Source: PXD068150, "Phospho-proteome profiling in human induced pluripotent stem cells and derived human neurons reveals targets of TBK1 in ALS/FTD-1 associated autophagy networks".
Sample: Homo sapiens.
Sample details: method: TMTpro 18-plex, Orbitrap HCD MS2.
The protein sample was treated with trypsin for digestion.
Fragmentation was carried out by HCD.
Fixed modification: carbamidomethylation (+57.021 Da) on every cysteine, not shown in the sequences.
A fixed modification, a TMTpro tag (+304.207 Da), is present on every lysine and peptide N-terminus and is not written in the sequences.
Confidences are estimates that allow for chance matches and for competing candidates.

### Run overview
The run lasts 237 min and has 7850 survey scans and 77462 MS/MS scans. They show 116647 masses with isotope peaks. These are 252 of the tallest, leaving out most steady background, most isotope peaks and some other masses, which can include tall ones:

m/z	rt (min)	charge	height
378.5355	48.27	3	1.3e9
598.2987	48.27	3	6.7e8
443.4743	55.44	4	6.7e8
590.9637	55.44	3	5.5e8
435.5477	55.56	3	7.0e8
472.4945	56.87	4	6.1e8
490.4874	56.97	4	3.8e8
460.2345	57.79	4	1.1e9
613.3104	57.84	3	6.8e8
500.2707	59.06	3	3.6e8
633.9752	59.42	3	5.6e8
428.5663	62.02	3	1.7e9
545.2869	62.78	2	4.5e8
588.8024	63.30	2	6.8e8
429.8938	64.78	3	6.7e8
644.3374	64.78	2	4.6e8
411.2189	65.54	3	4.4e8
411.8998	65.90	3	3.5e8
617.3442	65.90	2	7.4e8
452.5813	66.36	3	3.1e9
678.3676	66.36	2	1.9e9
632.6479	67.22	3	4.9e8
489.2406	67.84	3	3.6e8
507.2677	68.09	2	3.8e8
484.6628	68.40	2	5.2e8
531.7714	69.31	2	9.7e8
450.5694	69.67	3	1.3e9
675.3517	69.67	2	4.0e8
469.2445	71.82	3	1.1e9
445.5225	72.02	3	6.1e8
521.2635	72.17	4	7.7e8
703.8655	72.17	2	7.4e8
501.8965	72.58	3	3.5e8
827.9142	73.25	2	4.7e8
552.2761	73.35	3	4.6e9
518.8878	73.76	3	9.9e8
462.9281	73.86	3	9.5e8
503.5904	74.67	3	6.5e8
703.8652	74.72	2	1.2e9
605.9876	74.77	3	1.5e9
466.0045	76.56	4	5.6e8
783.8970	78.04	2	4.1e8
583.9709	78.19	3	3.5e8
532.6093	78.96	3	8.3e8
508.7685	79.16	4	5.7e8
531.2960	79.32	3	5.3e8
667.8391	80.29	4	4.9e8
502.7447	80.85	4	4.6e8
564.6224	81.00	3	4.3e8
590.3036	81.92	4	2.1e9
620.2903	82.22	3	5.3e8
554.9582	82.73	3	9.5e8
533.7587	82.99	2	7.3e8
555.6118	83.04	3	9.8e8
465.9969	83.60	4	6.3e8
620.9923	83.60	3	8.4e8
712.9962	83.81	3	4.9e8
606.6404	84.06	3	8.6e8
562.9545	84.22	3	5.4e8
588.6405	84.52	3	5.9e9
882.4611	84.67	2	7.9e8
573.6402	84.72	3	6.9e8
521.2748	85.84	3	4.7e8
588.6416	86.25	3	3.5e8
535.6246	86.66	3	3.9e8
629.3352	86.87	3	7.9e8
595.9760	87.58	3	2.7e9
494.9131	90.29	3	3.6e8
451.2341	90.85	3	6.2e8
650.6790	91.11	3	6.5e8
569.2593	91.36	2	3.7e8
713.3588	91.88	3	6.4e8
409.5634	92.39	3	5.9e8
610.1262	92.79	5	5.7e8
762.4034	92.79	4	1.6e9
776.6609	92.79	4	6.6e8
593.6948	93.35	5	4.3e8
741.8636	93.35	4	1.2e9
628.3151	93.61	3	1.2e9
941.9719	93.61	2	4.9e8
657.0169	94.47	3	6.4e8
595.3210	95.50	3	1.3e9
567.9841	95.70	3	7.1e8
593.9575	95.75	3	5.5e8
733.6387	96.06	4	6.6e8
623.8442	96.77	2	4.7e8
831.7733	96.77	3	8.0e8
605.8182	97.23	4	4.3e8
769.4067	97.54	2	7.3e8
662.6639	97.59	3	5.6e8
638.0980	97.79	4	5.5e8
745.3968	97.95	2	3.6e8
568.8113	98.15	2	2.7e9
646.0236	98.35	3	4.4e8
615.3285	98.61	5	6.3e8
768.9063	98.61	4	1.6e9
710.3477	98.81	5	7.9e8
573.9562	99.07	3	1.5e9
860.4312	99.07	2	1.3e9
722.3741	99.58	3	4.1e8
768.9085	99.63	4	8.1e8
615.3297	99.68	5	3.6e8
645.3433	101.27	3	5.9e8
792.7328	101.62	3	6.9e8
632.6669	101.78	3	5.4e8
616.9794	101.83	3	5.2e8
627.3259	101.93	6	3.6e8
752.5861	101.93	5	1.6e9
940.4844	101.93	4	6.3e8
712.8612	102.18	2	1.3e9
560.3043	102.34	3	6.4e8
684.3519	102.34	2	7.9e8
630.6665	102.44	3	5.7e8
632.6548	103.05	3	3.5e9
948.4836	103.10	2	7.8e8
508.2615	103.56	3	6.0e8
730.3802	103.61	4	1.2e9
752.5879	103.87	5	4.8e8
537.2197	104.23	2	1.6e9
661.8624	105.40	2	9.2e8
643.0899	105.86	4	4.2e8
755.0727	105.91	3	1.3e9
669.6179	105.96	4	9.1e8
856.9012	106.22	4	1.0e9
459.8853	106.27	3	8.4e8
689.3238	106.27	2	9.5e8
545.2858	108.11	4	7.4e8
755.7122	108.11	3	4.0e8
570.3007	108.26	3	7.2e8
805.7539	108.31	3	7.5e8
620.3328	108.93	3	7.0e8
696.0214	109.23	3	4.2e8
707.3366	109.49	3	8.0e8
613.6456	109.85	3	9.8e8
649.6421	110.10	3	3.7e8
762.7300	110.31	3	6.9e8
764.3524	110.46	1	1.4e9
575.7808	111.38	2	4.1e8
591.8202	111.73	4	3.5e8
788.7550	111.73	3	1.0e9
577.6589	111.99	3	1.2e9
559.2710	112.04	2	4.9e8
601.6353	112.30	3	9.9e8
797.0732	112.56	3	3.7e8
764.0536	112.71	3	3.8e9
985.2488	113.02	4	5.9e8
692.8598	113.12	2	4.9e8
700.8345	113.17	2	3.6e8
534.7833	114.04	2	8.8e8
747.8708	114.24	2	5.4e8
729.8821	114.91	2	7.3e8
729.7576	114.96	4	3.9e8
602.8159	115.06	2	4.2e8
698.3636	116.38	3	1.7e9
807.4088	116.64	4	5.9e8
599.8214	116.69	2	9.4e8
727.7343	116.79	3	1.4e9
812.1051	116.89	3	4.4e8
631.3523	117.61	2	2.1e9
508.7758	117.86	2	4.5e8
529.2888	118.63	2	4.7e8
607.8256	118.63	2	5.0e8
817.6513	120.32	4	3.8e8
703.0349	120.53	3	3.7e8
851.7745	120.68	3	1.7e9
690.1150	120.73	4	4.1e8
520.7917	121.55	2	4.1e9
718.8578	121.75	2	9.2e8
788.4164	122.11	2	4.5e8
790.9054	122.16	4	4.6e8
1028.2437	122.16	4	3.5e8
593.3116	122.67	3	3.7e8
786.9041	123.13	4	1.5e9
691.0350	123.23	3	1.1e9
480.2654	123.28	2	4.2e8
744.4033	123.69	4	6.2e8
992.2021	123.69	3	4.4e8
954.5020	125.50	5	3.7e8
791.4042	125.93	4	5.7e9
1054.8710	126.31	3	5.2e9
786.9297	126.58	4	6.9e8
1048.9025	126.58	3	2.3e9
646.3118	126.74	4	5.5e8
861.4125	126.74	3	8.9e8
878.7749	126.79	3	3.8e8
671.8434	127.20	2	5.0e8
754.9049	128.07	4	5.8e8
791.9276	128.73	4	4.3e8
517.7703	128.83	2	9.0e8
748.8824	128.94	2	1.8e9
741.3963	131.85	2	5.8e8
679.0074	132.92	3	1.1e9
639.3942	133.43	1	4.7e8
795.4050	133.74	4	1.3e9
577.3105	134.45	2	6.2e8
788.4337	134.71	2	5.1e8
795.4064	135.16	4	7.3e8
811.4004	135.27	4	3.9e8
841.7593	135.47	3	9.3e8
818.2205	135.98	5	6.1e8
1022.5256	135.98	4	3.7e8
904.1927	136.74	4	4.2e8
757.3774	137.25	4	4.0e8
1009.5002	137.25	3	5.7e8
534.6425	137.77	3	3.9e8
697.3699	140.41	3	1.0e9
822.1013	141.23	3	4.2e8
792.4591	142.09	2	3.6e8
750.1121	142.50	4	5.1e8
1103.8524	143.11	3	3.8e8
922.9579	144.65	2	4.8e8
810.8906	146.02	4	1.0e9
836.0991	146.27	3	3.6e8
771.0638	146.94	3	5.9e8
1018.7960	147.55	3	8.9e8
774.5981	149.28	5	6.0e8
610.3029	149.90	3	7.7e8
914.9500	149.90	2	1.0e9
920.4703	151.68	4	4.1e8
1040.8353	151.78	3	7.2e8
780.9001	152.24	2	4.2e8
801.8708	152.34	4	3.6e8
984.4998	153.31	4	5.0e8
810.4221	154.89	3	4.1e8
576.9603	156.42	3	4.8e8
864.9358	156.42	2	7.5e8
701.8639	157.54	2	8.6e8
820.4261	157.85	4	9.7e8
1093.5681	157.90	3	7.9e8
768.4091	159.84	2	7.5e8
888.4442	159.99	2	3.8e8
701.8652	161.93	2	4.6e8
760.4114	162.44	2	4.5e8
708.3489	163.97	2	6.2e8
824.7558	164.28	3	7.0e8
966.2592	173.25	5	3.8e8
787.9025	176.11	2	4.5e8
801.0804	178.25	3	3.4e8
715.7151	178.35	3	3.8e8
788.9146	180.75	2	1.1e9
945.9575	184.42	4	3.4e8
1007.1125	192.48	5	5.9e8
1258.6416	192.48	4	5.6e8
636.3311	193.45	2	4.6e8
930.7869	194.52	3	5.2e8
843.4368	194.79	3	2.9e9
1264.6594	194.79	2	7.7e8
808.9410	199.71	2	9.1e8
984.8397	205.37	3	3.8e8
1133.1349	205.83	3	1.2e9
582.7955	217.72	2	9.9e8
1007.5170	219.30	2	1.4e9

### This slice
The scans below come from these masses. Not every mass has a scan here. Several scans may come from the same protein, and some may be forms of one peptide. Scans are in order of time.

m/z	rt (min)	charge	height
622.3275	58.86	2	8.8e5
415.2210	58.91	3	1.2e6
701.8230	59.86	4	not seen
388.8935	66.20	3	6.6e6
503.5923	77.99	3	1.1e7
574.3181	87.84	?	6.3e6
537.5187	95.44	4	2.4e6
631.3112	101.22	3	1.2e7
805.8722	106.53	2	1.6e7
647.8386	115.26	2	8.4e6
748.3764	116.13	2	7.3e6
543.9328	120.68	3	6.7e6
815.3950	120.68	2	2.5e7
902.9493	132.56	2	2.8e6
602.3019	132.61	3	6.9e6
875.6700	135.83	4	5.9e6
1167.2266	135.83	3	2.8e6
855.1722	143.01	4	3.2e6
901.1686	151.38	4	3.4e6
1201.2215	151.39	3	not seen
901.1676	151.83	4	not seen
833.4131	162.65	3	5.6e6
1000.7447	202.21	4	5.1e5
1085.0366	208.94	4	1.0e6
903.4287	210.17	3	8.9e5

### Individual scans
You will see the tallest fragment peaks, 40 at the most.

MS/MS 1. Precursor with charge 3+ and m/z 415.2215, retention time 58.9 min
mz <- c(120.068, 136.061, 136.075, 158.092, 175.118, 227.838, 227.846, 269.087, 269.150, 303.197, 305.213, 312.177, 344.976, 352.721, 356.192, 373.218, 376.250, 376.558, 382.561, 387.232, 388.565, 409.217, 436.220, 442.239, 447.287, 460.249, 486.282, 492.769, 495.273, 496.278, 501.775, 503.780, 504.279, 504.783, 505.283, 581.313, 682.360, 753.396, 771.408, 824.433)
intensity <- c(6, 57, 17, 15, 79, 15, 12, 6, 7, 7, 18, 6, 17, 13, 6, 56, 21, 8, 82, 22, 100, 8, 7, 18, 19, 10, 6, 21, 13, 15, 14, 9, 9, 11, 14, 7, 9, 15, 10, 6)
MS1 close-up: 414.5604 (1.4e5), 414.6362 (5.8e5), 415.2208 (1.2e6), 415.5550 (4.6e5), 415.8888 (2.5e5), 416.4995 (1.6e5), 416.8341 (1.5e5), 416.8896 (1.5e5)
Top hit: AATRS(+79.97)PTR - 0.95
Protein: Inactive ubiquitin thioesterase OTULINL (OTULINL, Q9NUU6)
Annotated peaks:
* 175.12 = y1 +R
* 373.22 = y3 +PT
* 376.25 = b1 +A
* 447.29 = b2 +A
* 352.72 = b4²⁺ +TR
* 436.22 = b5²⁺ +S(+79.97)
* 158.09 = y1-NH3
* 356.19 = y3-NH3
* 442.24 = y4-H3PO4
* 387.23 = b5-H3PO4²⁺
* 486.28 = b7-H3PO4²⁺
* 382.56 = prec-H3PO4³⁺
* 409.22 = prec-H2O³⁺
* 305.21 = cleaved tag

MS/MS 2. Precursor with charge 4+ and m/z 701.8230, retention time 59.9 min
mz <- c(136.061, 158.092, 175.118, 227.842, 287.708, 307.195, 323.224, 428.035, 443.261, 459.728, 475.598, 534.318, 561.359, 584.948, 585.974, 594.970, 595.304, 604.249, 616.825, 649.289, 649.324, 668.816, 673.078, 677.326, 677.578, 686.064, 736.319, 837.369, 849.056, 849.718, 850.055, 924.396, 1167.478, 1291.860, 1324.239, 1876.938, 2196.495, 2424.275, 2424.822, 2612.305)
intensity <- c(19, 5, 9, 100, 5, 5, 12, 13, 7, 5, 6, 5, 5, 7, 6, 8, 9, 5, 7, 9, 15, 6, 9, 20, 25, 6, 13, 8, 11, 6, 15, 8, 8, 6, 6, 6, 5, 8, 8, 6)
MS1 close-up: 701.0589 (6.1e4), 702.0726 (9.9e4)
Top hit: TQHKDHS(+79.97)DNESTSSENSGR - 0.85
Protein: Histone demethylase UTY (UTY, O14607)
Annotated peaks:
* 175.12 = y1 +R
* 649.29 = y6
* 736.32 = y7 +S
* 837.37 = y8 +T
* 924.40 = y9 +S
* 1167.48 = y11 +NE
* 534.32 = b2 +TQ
* 158.09 = y1-NH3
* 677.33 = prec-H3PO4⁴⁺
* 677.58 = prec-H3PO4⁴⁺+i

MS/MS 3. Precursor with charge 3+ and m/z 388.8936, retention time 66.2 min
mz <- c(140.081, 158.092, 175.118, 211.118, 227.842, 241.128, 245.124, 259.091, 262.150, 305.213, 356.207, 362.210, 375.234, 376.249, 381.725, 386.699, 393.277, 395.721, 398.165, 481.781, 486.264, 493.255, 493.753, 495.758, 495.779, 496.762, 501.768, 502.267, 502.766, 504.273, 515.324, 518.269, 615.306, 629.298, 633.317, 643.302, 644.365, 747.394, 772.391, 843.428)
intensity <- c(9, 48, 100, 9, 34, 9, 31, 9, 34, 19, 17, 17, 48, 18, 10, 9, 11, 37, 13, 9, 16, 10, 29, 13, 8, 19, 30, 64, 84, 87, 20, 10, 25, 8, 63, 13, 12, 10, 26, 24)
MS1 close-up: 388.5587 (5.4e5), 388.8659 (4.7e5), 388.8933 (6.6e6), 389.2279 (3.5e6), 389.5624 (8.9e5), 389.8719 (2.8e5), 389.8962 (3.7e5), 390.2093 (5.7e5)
Top hit: AREELSR - 0.99
Protein: Epidermal growth factor receptor substrate 15 (EPS15, P42566)
Annotated peaks:
* 175.12 = y1 +R
* 262.15 = y2 +S
* 375.23 = y3 +L
* 504.27 = y4 +E
* 633.32 = y5 +E
* 376.25 = b1 +A
* 395.72 = b4²⁺ +REE
* 495.78 = b6²⁺ +LS
* 158.09 = y1-NH3
* 245.12 = y2-NH3
* 486.26 = y4-H2O
* 615.31 = y5-H2O
* 772.39 = y6-NH3
* 386.70 = y6-NH3²⁺
* 515.32 = b2-NH3
* 644.37 = b3-NH3
* 259.09 = internal EE
* 305.21 = cleaved tag

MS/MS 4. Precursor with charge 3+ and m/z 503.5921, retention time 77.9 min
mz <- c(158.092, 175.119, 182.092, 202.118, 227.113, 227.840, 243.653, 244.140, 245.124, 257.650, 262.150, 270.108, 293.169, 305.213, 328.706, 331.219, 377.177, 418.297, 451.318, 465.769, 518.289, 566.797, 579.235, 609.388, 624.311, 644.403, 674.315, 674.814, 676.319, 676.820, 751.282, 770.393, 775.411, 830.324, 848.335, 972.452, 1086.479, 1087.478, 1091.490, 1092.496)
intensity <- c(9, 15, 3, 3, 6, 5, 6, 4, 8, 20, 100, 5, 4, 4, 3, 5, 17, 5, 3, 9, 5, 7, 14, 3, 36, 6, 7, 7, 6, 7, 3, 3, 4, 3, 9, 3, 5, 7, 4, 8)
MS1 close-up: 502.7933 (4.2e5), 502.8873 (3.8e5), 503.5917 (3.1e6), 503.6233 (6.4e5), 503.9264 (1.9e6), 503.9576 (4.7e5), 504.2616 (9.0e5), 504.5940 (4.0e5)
Top hit: ISRPGDSDDSR - 0.99
Protein: Heterogeneous nuclear ribonucleoprotein L (HNRNPL, P14866)
Annotated peaks:
* 175.12 = y1 +R
* 262.15 = y2 +S
* 377.18 = y3 +D
* 579.24 = y5 +SD
* 751.28 = y7 +GD
* 848.34 = y8 +P
* 418.30 = b1 +I
* 331.22 = b3²⁺ +SR
* 465.77 = b6²⁺ +PGD
* 566.80 = b8²⁺ +SD
* 624.31 = b9²⁺ +D
* 158.09 = y1-NH3
* 244.14 = y2-H2O
* 245.12 = y2-NH3
* 830.32 = y8-H2O
* 644.40 = b3-NH3
* 270.11 = internal PGD
* 305.21 = cleaved tag

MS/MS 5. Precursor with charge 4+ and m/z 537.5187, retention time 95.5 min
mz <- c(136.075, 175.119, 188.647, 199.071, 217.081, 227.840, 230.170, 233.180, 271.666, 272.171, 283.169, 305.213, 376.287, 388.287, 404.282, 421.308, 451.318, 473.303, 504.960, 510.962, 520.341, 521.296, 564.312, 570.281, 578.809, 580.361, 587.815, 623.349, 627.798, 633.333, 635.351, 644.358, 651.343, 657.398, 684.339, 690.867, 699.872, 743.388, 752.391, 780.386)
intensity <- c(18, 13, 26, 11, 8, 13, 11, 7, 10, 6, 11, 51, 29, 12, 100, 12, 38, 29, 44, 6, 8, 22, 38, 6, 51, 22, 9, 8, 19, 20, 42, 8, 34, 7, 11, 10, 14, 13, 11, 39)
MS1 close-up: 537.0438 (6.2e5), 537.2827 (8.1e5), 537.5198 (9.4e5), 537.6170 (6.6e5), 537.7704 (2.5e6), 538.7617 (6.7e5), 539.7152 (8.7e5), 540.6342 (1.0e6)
Top hit: VCSELDNNRHS(+79.97)K - 0.99
Protein: Epidermal growth factor receptor substrate 15 (EPS15, P42566)
Annotated peaks:
* 451.32 = y1 +K
* 570.28 = y6²⁺
* 627.80 = y7²⁺ +D
* 684.34 = y8²⁺ +L
* 404.28 = b1 +V
* 564.31 = b2 +C
* 651.34 = b3 +S
* 780.39 = b4 +E
* 520.34 = y2-H3PO4
* 657.40 = y3-H3PO4
* 521.30 = y6-H3PO4²⁺
* 578.81 = y7-H3PO4²⁺
* 635.35 = y8-H3PO4²⁺
* 699.87 = y9-H3PO4²⁺
* 743.39 = y10-H3PO4²⁺
* 633.33 = b3-H2O
* 376.29 = a1
* 623.35 = a3
* 752.39 = a4
* 199.07 = internal SE-H2O
* 217.08 = internal SE
* 305.21 = cleaved tag

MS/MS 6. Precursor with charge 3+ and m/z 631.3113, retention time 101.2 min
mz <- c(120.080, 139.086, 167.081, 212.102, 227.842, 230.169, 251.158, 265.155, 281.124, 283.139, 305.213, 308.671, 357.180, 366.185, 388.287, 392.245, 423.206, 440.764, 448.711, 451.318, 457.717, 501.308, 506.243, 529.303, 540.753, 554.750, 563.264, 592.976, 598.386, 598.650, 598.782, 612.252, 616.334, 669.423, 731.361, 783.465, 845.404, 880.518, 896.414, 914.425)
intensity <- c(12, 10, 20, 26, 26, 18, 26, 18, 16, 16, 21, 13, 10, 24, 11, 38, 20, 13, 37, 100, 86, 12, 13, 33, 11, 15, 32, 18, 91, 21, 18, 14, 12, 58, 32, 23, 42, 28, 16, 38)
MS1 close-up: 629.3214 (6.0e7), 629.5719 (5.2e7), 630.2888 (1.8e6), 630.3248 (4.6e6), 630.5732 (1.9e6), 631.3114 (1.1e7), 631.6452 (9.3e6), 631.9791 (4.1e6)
Top hit: SHSDNS(+79.97)PNAFK - 0.99
Protein: Sorbin and SH3 domain-containing protein 2 (SORBS2, O94875)
Annotated peaks:
* 451.32 = y1 +K
* 598.39 = y2 +F
* 669.42 = y3 +A
* 783.47 = y4 +N
* 880.52 = y5 +P
* 440.76 = y5²⁺
* 392.25 = b1 +S
* 529.30 = b2 +H
* 265.16 = b2²⁺
* 616.33 = b3 +S
* 308.67 = b3²⁺
* 731.36 = b4 +D
* 366.19 = b4²⁺
* 845.40 = b5 +N
* 423.21 = b5²⁺
* 612.25 = b8²⁺ +S(+79.97)PN
* 357.18 = b4-H2O²⁺
* 914.43 = b6-H3PO4
* 457.72 = b6-H3PO4²⁺
* 506.24 = b7-H3PO4²⁺
* 563.26 = b8-H3PO4²⁺
* 598.78 = b9-H3PO4²⁺
* 501.31 = a2
* 598.65 = prec-H3PO4³⁺
* 212.10 = internal PN
* 283.14 = internal PNA
* 120.08 = imm F
* 305.21 = cleaved tag

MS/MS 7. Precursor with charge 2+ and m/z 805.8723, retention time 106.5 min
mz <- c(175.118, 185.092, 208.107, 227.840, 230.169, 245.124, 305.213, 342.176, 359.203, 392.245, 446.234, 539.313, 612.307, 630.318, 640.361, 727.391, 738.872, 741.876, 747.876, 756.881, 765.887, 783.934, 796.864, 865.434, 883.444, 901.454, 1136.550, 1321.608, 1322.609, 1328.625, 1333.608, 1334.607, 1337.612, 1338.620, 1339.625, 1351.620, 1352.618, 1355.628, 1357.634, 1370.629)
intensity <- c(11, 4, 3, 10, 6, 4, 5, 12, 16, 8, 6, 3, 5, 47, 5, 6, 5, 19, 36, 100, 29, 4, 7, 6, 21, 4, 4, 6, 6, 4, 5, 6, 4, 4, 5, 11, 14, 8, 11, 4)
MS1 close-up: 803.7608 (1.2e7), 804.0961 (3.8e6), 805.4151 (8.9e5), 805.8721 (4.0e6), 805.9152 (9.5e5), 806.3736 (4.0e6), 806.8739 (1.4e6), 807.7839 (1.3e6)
Top hit: SFTSSS(+79.97)PSSPSR - 0.85; or SFTSS(+79.97)SPSSPSR - 0.10
Same sequence; the site is what is uncertain.
Protein: Sorbin and SH3 domain-containing protein 2 (SORBS2, O94875)
Annotated peaks (top candidate):
* 175.12 = y1 +R
* 359.20 = y3 +PS
* 446.23 = y4 +S
* 630.32 = y6 +PS
* 392.25 = b1 +S
* 539.31 = b2 +F
* 640.36 = b3 +T
* 727.39 = b4 +S
* 245.12 = y2-NH3
* 342.18 = y3-NH3
* 612.31 = y6-H2O
* 883.44 = b6-H3PO4
* 756.88 = prec-H3PO4²⁺
* 796.86 = prec-H2O²⁺
* 185.09 = internal PS
* 305.21 = cleaved tag

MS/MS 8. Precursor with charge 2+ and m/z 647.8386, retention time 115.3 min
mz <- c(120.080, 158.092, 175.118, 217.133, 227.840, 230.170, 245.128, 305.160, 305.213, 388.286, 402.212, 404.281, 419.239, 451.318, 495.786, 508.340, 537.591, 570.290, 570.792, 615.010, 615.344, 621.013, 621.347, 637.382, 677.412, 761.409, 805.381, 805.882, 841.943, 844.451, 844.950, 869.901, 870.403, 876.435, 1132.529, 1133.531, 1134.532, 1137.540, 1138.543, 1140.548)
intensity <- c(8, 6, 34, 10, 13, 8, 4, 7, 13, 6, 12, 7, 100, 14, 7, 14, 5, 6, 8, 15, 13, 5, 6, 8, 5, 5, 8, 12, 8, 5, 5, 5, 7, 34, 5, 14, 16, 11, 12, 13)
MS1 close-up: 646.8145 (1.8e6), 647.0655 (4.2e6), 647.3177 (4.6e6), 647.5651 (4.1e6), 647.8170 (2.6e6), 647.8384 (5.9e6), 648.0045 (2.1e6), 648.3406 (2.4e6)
Top hit: VNNEDPFR - 0.99
Protein: Epidermal growth factor receptor substrate 15 (EPS15, P42566)
Annotated peaks:
* 175.12 = y1 +R
* 419.24 = y3 +PF
* 404.28 = b1 +V
* 761.41 = b4 +NNE
* 876.44 = b5 +D
* 158.09 = y1-NH3
* 305.16 = y2-NH3
* 402.21 = y3-NH3
* 615.34 = b3-NH3
* 217.13 = internal PF-CO
* 245.13 = internal PF
* 120.08 = imm F
* 305.21 = cleaved tag

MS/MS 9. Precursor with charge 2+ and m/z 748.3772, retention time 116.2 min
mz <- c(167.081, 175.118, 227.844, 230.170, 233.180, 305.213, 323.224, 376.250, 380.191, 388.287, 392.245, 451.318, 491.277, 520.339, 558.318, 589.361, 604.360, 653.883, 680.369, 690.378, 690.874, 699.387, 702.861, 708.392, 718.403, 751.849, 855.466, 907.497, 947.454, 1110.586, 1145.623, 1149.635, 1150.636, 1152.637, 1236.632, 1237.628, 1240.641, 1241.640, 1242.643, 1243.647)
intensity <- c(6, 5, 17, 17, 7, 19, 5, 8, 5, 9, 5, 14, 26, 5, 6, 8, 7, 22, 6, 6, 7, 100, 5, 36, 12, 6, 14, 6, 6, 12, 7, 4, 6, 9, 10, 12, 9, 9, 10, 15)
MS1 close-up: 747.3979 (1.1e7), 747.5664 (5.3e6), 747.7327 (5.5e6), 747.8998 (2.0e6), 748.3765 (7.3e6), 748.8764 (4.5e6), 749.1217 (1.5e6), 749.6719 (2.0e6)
Top hit: ADLNCS(+79.97)K - 0.99
Protein: ORC ubiquitin ligase 1 (OBI1, Q5W0B1)
Annotated peaks:
* 451.32 = y1 +K
* 376.25 = b1 +A
* 491.28 = b2 +D
* 604.36 = b3 +L
* 718.40 = b4 +N
* 520.34 = y2-H3PO4
* 680.37 = y3-H3PO4
* 907.50 = y5-H3PO4
* 947.45 = b6-H3PO4
* 699.39 = prec-H3PO4²⁺
* 305.21 = cleaved tag

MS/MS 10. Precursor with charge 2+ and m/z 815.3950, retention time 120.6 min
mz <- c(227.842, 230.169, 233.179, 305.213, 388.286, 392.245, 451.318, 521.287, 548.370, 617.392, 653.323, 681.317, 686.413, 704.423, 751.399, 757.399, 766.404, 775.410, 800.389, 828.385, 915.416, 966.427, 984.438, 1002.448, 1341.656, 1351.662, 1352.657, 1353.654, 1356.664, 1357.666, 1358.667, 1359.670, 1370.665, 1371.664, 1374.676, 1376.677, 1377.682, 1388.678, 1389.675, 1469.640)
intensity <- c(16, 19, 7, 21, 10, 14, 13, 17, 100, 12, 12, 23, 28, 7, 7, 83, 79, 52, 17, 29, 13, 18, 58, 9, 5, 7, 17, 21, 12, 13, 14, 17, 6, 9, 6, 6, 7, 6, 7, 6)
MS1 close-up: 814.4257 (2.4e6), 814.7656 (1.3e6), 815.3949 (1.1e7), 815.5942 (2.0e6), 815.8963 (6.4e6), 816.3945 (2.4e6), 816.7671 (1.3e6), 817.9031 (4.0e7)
Top hit: SECFSS(+79.97)PK - 0.99
Protein: ORC ubiquitin ligase 1 (OBI1, Q5W0B1)
Annotated peaks:
* 451.32 = y1 +K
* 548.37 = y2 +P
* 392.25 = b1 +S
* 521.29 = b2 +E
* 681.32 = b3 +C
* 828.39 = b4 +F
* 915.42 = b5 +S
* 617.39 = y3-H3PO4
* 704.42 = y4-H3PO4
* 984.44 = b6-H3PO4
* 653.32 = a3
* 800.39 = a4
* 766.40 = prec-H3PO4²⁺
* 305.21 = cleaved tag

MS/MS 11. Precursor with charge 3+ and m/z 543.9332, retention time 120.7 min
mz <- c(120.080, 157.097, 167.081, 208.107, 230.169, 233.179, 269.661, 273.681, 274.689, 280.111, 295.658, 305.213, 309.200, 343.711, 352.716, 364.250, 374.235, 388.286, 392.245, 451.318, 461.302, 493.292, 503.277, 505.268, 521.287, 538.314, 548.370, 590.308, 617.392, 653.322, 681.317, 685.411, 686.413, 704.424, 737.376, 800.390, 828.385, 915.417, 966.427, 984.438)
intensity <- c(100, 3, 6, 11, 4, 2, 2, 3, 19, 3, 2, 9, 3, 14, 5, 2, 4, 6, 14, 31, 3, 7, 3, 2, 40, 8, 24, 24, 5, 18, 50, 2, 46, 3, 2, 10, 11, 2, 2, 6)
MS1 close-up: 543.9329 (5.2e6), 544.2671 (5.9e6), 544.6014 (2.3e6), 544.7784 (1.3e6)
The same neutral mass as scan 10, at another charge and at about the same time. Shared peaks include that scan's b1, b2, b3, b4, b5, y1 and y2.
Top hit: SECFSS(+79.97)PK - 0.99
Protein: ORC ubiquitin ligase 1 (OBI1, Q5W0B1)
Annotated peaks:
* 451.32 = y1 +K
* 548.37 = y2 +P
* 274.69 = y2²⁺
* 392.25 = b1 +S
* 521.29 = b2 +E
* 681.32 = b3 +C
* 828.39 = b4 +F
* 915.42 = b5 +S
* 617.39 = y3-H3PO4
* 309.20 = y3-H3PO4²⁺
* 704.42 = y4-H3PO4
* 352.72 = y4-H3PO4²⁺
* 503.28 = b2-H2O
* 984.44 = b6-H3PO4
* 364.25 = a1
* 493.29 = a2
* 653.32 = a3
* 800.39 = a4
* 120.08 = imm F
* 305.21 = cleaved tag

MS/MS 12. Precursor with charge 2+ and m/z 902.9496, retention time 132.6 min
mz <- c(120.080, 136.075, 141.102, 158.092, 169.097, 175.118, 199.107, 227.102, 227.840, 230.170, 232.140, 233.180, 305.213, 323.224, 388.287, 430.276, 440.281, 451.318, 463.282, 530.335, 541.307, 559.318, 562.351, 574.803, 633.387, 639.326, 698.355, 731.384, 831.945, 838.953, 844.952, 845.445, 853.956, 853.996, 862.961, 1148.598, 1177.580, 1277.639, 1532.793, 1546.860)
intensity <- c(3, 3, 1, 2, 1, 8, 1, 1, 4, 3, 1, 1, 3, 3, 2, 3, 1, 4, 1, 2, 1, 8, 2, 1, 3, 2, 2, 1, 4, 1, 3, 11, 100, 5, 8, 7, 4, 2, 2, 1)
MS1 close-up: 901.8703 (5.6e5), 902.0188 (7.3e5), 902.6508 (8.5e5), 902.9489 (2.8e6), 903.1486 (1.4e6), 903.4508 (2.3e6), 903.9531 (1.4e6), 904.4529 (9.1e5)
Top hit: S(+79.97)RPTSFADELAAR - 0.90
Protein: WASH complex subunit 2A (WASHC2A, Q641Q2) (or a close relative)
Annotated peaks:
* 175.12 = y1 +R
* 430.28 = y4 +LAA
* 559.32 = y5 +E
* 1177.58 = y11
* 158.09 = y1-NH3
* 541.31 = y5-H2O
* 530.34 = b2-H3PO4
* 1148.60 = b8-H3PO4
* 574.80 = b8-H3PO4²⁺
* 1277.64 = b9-H3PO4
* 639.33 = b9-H3PO4²⁺
* 731.38 = b11-H3PO4²⁺
* 1532.79 = b12-H3PO4
* 853.96 = prec-H3PO4²⁺
* 199.11 = internal PT
* 120.08 = imm F
* 305.21 = cleaved tag

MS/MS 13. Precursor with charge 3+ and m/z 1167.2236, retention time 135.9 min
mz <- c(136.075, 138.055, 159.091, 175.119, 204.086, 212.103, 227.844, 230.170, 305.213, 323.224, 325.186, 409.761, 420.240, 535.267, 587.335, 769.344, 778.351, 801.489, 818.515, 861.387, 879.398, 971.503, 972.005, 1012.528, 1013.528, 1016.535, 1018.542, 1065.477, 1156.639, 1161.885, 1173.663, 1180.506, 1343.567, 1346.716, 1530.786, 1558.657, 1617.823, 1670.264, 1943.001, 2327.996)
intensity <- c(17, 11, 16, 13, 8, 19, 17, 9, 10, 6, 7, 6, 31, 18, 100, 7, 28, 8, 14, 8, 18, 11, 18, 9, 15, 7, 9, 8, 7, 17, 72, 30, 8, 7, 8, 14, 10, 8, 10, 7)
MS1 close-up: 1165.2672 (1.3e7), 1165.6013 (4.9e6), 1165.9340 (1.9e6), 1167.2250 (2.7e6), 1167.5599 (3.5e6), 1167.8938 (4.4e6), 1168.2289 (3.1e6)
Top hit: N(+0.98)DQDTWDYTNPNLSGQGDPGSNPNKR - 0.99
Protein: Heterogeneous nuclear ribonucleoprotein L (HNRNPL, P14866)
Annotated peaks:
* 175.12 = y1 +R
* 818.52 = y4 +PNK
* 409.76 = y4²⁺
* 1173.66 = y8
* 587.34 = y8²⁺
* 1530.79 = y12
* 1617.82 = y13 +S
* 971.50 = y16²⁺ +PNL
* 420.24 = b1 +N(+0.98)
* 535.27 = b2 +D
* 778.35 = b4 +QD
* 879.40 = b5 +T
* 1065.48 = b6 +W
* 1180.51 = b7 +D
* 1343.57 = b8 +Y
* 1558.66 = b10 +TN
* 801.49 = y4-NH3
* 1156.64 = y8-NH3
* 861.39 = b5-H2O
* 212.10 = internal NP
* 325.19 = internal PNL
* 136.08 = imm Y
* 159.09 = imm W
* 305.21 = cleaved tag
* 972.01 = y16²⁺+i

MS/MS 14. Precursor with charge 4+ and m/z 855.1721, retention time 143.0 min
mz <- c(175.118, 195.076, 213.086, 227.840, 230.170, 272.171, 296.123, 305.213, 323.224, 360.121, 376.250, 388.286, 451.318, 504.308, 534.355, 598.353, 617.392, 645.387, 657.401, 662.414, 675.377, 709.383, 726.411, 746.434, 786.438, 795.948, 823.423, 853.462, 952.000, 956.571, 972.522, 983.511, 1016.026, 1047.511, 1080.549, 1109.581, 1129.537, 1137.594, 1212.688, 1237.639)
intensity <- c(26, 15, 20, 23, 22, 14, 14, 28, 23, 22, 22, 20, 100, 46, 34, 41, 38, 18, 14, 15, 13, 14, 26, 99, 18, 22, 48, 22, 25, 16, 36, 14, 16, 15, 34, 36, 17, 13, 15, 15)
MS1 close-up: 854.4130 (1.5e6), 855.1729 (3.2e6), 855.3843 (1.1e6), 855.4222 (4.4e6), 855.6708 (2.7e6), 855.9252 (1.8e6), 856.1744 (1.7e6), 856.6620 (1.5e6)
Top hit: AQLEPLQQHLQDS(+79.97)QQEISSM(+15.99)QM(+15.99)K - 0.99
Protein: Epidermal growth factor receptor substrate 15 (EPS15, P42566)
Annotated peaks:
* 451.32 = y1 +K
* 598.35 = y2 +M(+15.99)
* 726.41 = y3 +Q
* 1047.51 = y6 +SSM(+15.99)
* 376.25 = b1 +A
* 504.31 = b2 +Q
* 617.39 = b3 +L
* 746.43 = b4 +E
* 956.57 = b6 +PL
* 1212.69 = b8 +QQ
* 675.38 = b9²⁺ +H
* 795.95 = b11²⁺ +LQ
* 853.46 = b12²⁺ +D
* 1129.54 = b16²⁺
* 534.36 = y2-CH4SO
* 662.41 = y3-CH4SO
* 709.38 = y3-NH3
* 983.51 = y6-CH4SO
* 952.00 = b14-H3PO4²⁺
* 1016.03 = b15-H3PO4²⁺
* 1080.55 = b16-H3PO4²⁺
* 305.21 = cleaved tag

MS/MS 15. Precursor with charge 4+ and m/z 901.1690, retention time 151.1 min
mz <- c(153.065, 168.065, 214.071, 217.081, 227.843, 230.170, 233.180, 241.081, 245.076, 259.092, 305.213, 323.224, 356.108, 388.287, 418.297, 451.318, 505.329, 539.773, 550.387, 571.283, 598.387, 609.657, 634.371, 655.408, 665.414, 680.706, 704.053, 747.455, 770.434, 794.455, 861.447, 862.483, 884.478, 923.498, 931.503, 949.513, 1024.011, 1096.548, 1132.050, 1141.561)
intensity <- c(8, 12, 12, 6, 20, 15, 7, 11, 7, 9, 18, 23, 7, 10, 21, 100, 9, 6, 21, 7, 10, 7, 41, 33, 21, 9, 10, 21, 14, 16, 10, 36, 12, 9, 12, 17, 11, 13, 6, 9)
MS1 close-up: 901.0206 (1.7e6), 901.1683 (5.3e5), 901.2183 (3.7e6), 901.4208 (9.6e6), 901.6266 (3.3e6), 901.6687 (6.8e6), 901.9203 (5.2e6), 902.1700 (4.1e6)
Top hit: ISELDSM(+15.99)M(+15.99)SESDNSKS(+79.97)PCNNGFK - 0.45; or ISELDSM(+15.99)M(+15.99)S(+79.97)ESDNSKSPCNNGFK - 0.15; or ISELDSM(+15.99)M(+15.99)SES(+79.97)DNSKSPCNNGFK - 0.15; or ISELDSM(+15.99)M(+15.99)SESDNS(+79.97)KSPCNNGFK - 0.15
Same sequence; the site is what is uncertain.
Protein: ORC ubiquitin ligase 1 (OBI1, Q5W0B1)
Annotated peaks (top candidate):
* 451.32 = y1 +K
* 598.39 = y2 +F
* 655.41 = y3 +G
* 418.30 = b1 +I
* 505.33 = b2 +S
* 634.37 = b3 +E
* 747.46 = b4 +L
* 862.48 = b5 +D
* 949.51 = b6 +S
* 1096.55 = b7 +M(+15.99)
* 931.50 = b6-H2O
* 217.08 = internal SE
* 305.21 = cleaved tag

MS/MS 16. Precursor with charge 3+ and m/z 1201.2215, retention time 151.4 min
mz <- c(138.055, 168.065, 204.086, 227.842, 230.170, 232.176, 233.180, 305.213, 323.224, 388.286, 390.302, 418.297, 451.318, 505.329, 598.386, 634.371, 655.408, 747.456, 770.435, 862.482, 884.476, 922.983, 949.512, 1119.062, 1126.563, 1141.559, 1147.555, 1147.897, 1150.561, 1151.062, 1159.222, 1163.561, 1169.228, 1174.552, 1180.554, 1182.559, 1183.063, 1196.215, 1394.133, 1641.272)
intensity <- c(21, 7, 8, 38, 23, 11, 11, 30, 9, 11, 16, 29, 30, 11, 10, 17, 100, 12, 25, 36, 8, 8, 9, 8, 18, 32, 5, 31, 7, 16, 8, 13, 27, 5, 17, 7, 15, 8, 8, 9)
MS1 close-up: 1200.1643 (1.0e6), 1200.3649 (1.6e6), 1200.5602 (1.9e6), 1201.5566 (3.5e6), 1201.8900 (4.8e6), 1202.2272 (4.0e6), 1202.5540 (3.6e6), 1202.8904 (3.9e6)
Top hit: ISELDSM(+15.99)M(+15.99)SESDNSKS(+79.97)PCNNGFK - 0.40; or ISELDSM(+15.99)M(+15.99)S(+79.97)ESDNSKSPCNNGFK - 0.15; or ISELDSM(+15.99)M(+15.99)SES(+79.97)DNSKSPCNNGFK - 0.15; or ISELDSM(+15.99)M(+15.99)SESDNS(+79.97)KSPCNNGFK - 0.15
Same sequence; the site is what is uncertain.
Protein: ORC ubiquitin ligase 1 (OBI1, Q5W0B1)
Annotated peaks (top candidate):
* 451.32 = y1 +K
* 598.39 = y2 +F
* 655.41 = y3 +G
* 418.30 = b1 +I
* 505.33 = b2 +S
* 634.37 = b3 +E
* 747.46 = b4 +L
* 862.48 = b5 +D
* 949.51 = b6 +S
* 1182.56 = b16-H3PO4²⁺
* 390.30 = a1
* 305.21 = cleaved tag
* 1183.06 = b16-H3PO4²⁺+i

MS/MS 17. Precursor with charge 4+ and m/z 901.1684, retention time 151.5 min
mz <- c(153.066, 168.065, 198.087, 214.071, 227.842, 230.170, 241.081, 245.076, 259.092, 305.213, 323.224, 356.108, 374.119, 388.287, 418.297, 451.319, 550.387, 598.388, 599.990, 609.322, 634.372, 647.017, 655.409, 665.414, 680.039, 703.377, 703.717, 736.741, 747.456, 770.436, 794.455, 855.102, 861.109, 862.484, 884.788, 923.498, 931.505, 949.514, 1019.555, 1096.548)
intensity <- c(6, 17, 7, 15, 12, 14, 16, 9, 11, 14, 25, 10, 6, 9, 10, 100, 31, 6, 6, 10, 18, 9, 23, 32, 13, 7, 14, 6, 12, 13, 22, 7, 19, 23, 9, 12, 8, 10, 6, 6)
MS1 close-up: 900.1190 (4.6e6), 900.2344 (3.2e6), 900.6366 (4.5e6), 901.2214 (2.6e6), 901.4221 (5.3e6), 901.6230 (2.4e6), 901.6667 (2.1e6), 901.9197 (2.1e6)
Top hit: ISELDSM(+15.99)M(+15.99)SESDNSKS(+79.97)PCNNGFK - 0.45; or ISELDSM(+15.99)M(+15.99)S(+79.97)ESDNSKSPCNNGFK - 0.15; or ISELDSM(+15.99)M(+15.99)SES(+79.97)DNSKSPCNNGFK - 0.15; or ISELDSM(+15.99)M(+15.99)SESDNS(+79.97)KSPCNNGFK - 0.15
Same sequence; the site is what is uncertain.
Protein: ORC ubiquitin ligase 1 (OBI1, Q5W0B1)
Annotated peaks (top candidate):
* 451.32 = y1 +K
* 598.39 = y2 +F
* 655.41 = y3 +G
* 418.30 = b1 +I
* 634.37 = b3 +SE
* 747.46 = b4 +L
* 862.48 = b5 +D
* 949.51 = b6 +S
* 1096.55 = b7 +M(+15.99)
* 931.51 = b6-H2O
* 305.21 = cleaved tag

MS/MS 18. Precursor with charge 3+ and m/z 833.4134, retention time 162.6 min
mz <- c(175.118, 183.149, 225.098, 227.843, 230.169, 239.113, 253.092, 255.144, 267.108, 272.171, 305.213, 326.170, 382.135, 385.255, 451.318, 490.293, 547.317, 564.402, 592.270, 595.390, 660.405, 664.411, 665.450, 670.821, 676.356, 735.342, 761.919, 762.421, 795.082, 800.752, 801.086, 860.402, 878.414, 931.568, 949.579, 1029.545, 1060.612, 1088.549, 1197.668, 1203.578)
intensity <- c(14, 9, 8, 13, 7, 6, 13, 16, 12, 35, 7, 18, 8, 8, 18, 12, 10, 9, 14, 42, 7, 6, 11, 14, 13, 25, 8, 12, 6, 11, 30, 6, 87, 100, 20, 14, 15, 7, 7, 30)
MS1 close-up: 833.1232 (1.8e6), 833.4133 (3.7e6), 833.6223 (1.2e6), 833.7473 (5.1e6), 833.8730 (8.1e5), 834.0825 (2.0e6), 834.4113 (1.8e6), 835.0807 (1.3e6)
Top hit: GQGESDPLDHEPAVS(+79.97)PLLPR - 0.99
Protein: Tyrosine-protein kinase ABL1 (ABL1, P00519)
Annotated peaks:
* 175.12 = y1 +R
* 272.17 = y2 +P
* 385.26 = y3 +L
* 595.39 = y5 +PL
* 1029.55 = y9
* 490.29 = b2 +GQ
* 547.32 = b3 +G
* 676.36 = b4 +E
* 878.41 = b6 +SD
* 1088.55 = b8 +PL
* 1203.58 = b9 +D
* 670.82 = b10²⁺ +H
* 735.34 = b11²⁺ +E
* 255.14 = y2-NH3
* 664.41 = y6-H3PO4
* 931.57 = y9-H3PO4
* 1060.61 = y10-H3PO4
* 1197.67 = y11-H3PO4
* 761.92 = y14-H3PO4²⁺
* 860.40 = b6-H2O
* 800.75 = prec-H3PO4³⁺
* 225.10 = internal DH-CO
* 239.11 = internal HE-CO
* 253.09 = internal DH
* 267.11 = internal HE
* 326.17 = internal DPL
* 382.14 = internal DHE
* 592.27 = internal PLDHE
* 305.21 = cleaved tag
* 762.42 = y14-H3PO4²⁺+i
* 801.09 = prec-H3PO4³⁺+i

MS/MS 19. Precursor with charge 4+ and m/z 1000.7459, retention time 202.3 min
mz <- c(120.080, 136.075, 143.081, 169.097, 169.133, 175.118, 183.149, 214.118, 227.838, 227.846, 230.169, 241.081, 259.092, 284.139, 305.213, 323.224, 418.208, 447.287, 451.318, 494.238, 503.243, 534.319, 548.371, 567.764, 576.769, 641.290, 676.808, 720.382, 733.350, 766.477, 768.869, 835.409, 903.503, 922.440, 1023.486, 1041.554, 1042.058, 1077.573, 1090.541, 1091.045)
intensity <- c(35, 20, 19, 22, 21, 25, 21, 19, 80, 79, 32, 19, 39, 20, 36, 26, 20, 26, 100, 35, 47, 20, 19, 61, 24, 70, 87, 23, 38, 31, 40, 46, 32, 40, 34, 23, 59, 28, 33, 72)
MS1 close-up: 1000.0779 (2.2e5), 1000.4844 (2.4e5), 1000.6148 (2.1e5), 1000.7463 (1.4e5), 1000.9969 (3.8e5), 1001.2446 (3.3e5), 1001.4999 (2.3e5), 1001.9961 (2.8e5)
Top hit: AASGEDSTEEALAAAAAPWEGGPVPGVDRS(+79.97)PFAK - 0.90
Protein: WASH complex subunit 2A (WASHC2A, Q641Q2)
Annotated peaks:
* 451.32 = y1 +K
* 766.48 = y4 +PFA
* 1090.54 = y17²⁺
* 447.29 = b2 +AA
* 534.32 = b3 +S
* 720.38 = b5 +GE
* 835.41 = b6 +D
* 922.44 = b7 +S
* 1023.49 = b8 +T
* 1041.55 = y17-H3PO4²⁺
* 214.12 = internal AAA
* 120.08 = imm F
* 305.21 = cleaved tag
* 1091.05 = y17²⁺+i

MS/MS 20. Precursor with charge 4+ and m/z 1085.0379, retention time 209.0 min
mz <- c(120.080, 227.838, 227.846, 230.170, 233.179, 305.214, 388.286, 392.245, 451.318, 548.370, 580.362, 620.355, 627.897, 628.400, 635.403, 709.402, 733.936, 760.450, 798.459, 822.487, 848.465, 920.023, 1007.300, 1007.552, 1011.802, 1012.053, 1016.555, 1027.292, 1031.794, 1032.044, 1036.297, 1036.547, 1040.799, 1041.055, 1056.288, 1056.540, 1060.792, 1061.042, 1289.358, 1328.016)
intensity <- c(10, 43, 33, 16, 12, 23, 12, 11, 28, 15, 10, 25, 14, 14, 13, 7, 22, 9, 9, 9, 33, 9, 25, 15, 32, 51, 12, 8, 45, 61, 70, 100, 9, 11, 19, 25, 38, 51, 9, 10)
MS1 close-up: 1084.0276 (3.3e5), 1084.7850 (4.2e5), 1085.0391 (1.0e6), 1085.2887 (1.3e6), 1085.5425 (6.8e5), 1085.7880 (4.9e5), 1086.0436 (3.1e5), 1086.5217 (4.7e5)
Top hit: SLDLDGLS(+79.97)KSS(+79.97)QGS(+79.97)EFLEEPDKLEEK - 0.30; or SLDLDGLS(+79.97)KS(+79.97)S(+79.97)QGSEFLEEPDKLEEK - 0.25; or SLDLDGLS(+79.97)KS(+79.97)SQGS(+79.97)EFLEEPDKLEEK - 0.25; or SLDLDGLSKS(+79.97)S(+79.97)QGS(+79.97)EFLEEPDKLEEK - 0.05
Same sequence; the site is what is uncertain.
Protein: ORC ubiquitin ligase 1 (OBI1, Q5W0B1)
Annotated peaks (top candidate):
* 451.32 = y1 +K
* 580.36 = y2 +E
* 709.40 = y3 +E
* 822.49 = y4 +L
* 627.90 = y5²⁺ +K
* 733.94 = y7²⁺ +PD
* 798.46 = y8²⁺ +E
* 392.25 = b1 +S
* 620.36 = b3 +LD
* 848.47 = b5 +LD
* 760.45 = b9-H3PO4²⁺
* 120.08 = imm F
* 305.21 = cleaved tag
* 628.40 = y5²⁺+i

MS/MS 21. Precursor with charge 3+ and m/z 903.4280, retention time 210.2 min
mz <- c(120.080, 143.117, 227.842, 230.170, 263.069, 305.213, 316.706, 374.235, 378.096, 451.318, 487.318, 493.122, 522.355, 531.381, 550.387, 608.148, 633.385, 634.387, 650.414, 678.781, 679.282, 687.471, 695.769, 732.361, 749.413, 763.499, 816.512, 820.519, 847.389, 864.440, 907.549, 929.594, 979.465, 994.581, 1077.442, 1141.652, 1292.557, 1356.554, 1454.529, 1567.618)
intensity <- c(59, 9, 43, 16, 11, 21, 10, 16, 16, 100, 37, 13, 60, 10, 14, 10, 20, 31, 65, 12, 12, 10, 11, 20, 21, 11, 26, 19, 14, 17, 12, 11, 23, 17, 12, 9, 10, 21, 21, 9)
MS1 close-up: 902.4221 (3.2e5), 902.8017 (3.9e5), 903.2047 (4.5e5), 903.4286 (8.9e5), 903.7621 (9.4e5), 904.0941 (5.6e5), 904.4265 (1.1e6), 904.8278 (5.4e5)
Top hit: S(+79.97)IFDDDM(+15.99)DDIFSSGIQAK - 0.99
Protein: WASH complex subunit 2A (WASHC2A, Q641Q2)
Annotated peaks:
* 451.32 = y1 +K
* 522.36 = y2 +A
* 650.41 = y3 +Q
* 763.50 = y4 +I
* 820.52 = y5 +G
* 907.55 = y6 +S
* 994.58 = y7 +S
* 1141.65 = y8 +F
* 732.36 = b3 +S(+79.97)IF
* 847.39 = b4 +D
* 1077.44 = b6 +DD
* 1454.53 = b9 +M(+15.99)DD
* 1567.62 = b10 +I
* 633.39 = y3-NH3
* 487.32 = b2-H3PO4
* 634.39 = b3-H3PO4
* 749.41 = b4-H3PO4
* 864.44 = b5-H3PO4
* 979.47 = b6-H3PO4
* 1356.55 = b9-H3PO4
* 263.07 = internal DM(+15.99)
* 378.10 = internal DDM(+15.99)
* 493.12 = internal DDDM(+15.99)
* 120.08 = imm F
* 305.21 = cleaved tag

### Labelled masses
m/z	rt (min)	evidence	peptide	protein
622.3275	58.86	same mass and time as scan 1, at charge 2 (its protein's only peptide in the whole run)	AATRS(+79.97)PTR	OTULINL (rests on one peptide)
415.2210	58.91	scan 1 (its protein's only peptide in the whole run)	AATRS(+79.97)PTR	OTULINL (rests on one peptide)
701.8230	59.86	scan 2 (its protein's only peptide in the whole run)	TQHKDHS(+79.97)DNESTSSENSGR	UTY (rests on one peptide)
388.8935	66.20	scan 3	AREELSR	EPS15
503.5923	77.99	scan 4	ISRPGDSDDSR	HNRNPL
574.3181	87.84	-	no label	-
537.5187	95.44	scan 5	VCSELDNNRHS(+79.97)K	EPS15
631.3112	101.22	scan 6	SHSDNS(+79.97)PNAFK	SORBS2
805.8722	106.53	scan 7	SFTSSS(+79.97)PSSPSR (site uncertain)	SORBS2
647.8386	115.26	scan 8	VNNEDPFR	EPS15
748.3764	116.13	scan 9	ADLNCS(+79.97)K	OBI1
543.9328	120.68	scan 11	SECFSS(+79.97)PK	OBI1
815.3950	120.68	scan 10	SECFSS(+79.97)PK	OBI1
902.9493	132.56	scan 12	S(+79.97)RPTSFADELAAR	WASHC2A (or a close relative)
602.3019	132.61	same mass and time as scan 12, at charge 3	S(+79.97)RPTSFADELAAR	WASHC2A (or a close relative)
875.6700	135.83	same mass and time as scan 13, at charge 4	N(+0.98)DQDTWDYTNPNLSGQGDPGSNPNKR	HNRNPL
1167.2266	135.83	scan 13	N(+0.98)DQDTWDYTNPNLSGQGDPGSNPNKR	HNRNPL
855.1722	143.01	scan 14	AQLEPLQQHLQDS(+79.97)QQEISSM(+15.99)QM(+15.99)K	EPS15
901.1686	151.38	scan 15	ISELDSM(+15.99)M(+15.99)SESDNSKS(+79.97)PCNNGFK (site uncertain)	OBI1
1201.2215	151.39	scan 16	ISELDSM(+15.99)M(+15.99)SESDNSKS(+79.97)PCNNGFK (site uncertain)	OBI1
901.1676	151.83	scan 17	ISELDSM(+15.99)M(+15.99)SESDNSKS(+79.97)PCNNGFK (site uncertain)	OBI1
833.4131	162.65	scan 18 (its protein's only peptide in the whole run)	GQGESDPLDHEPAVS(+79.97)PLLPR	ABL1 (rests on one peptide)
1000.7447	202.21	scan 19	AASGEDSTEEALAAAAAPWEGGPVPGVDRS(+79.97)PFAK	WASHC2A
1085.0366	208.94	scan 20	SLDLDGLS(+79.97)KSS(+79.97)QGS(+79.97)EFLEEPDKLEEK (site uncertain)	OBI1
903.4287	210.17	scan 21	S(+79.97)IFDDDM(+15.99)DDIFSSGIQAK	WASHC2A

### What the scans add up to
- Scans 3, 5, 8 and 14: 4 peptides of Epidermal growth factor receptor substrate 15 (EPS15, P42566). These scans cover residues 450-456, 473-495, 585-596 and 733-740 of its 896 residues.
- Scans 4 and 13: 2 peptides of Heterogeneous nuclear ribonucleoprotein L (HNRNPL, P14866). These scans cover residues 179-189 and 278-303 of its 589 residues.
- Scans 6 and 7: 2 peptides of Sorbin and SH3 domain-containing protein 2 (SORBS2, O94875). These scans cover residues 152-162 and 294-305 of its 1100 residues.
- Scans 9, 10, 11, 15, 16, 17 and 20: 4 peptides of ORC ubiquitin ligase 1 (OBI1, Q5W0B1). These scans cover residues 334-340, 456-463 and 538-586 of its 726 residues.
- Scans 12, 19 and 21: 3 peptides of WASH complex subunit 2A (WASHC2A, Q641Q2). These scans cover residues 284-296, 1085-1118 and 1289-1306 of its 1341 residues. 1 of the peptides could also come from a close relative.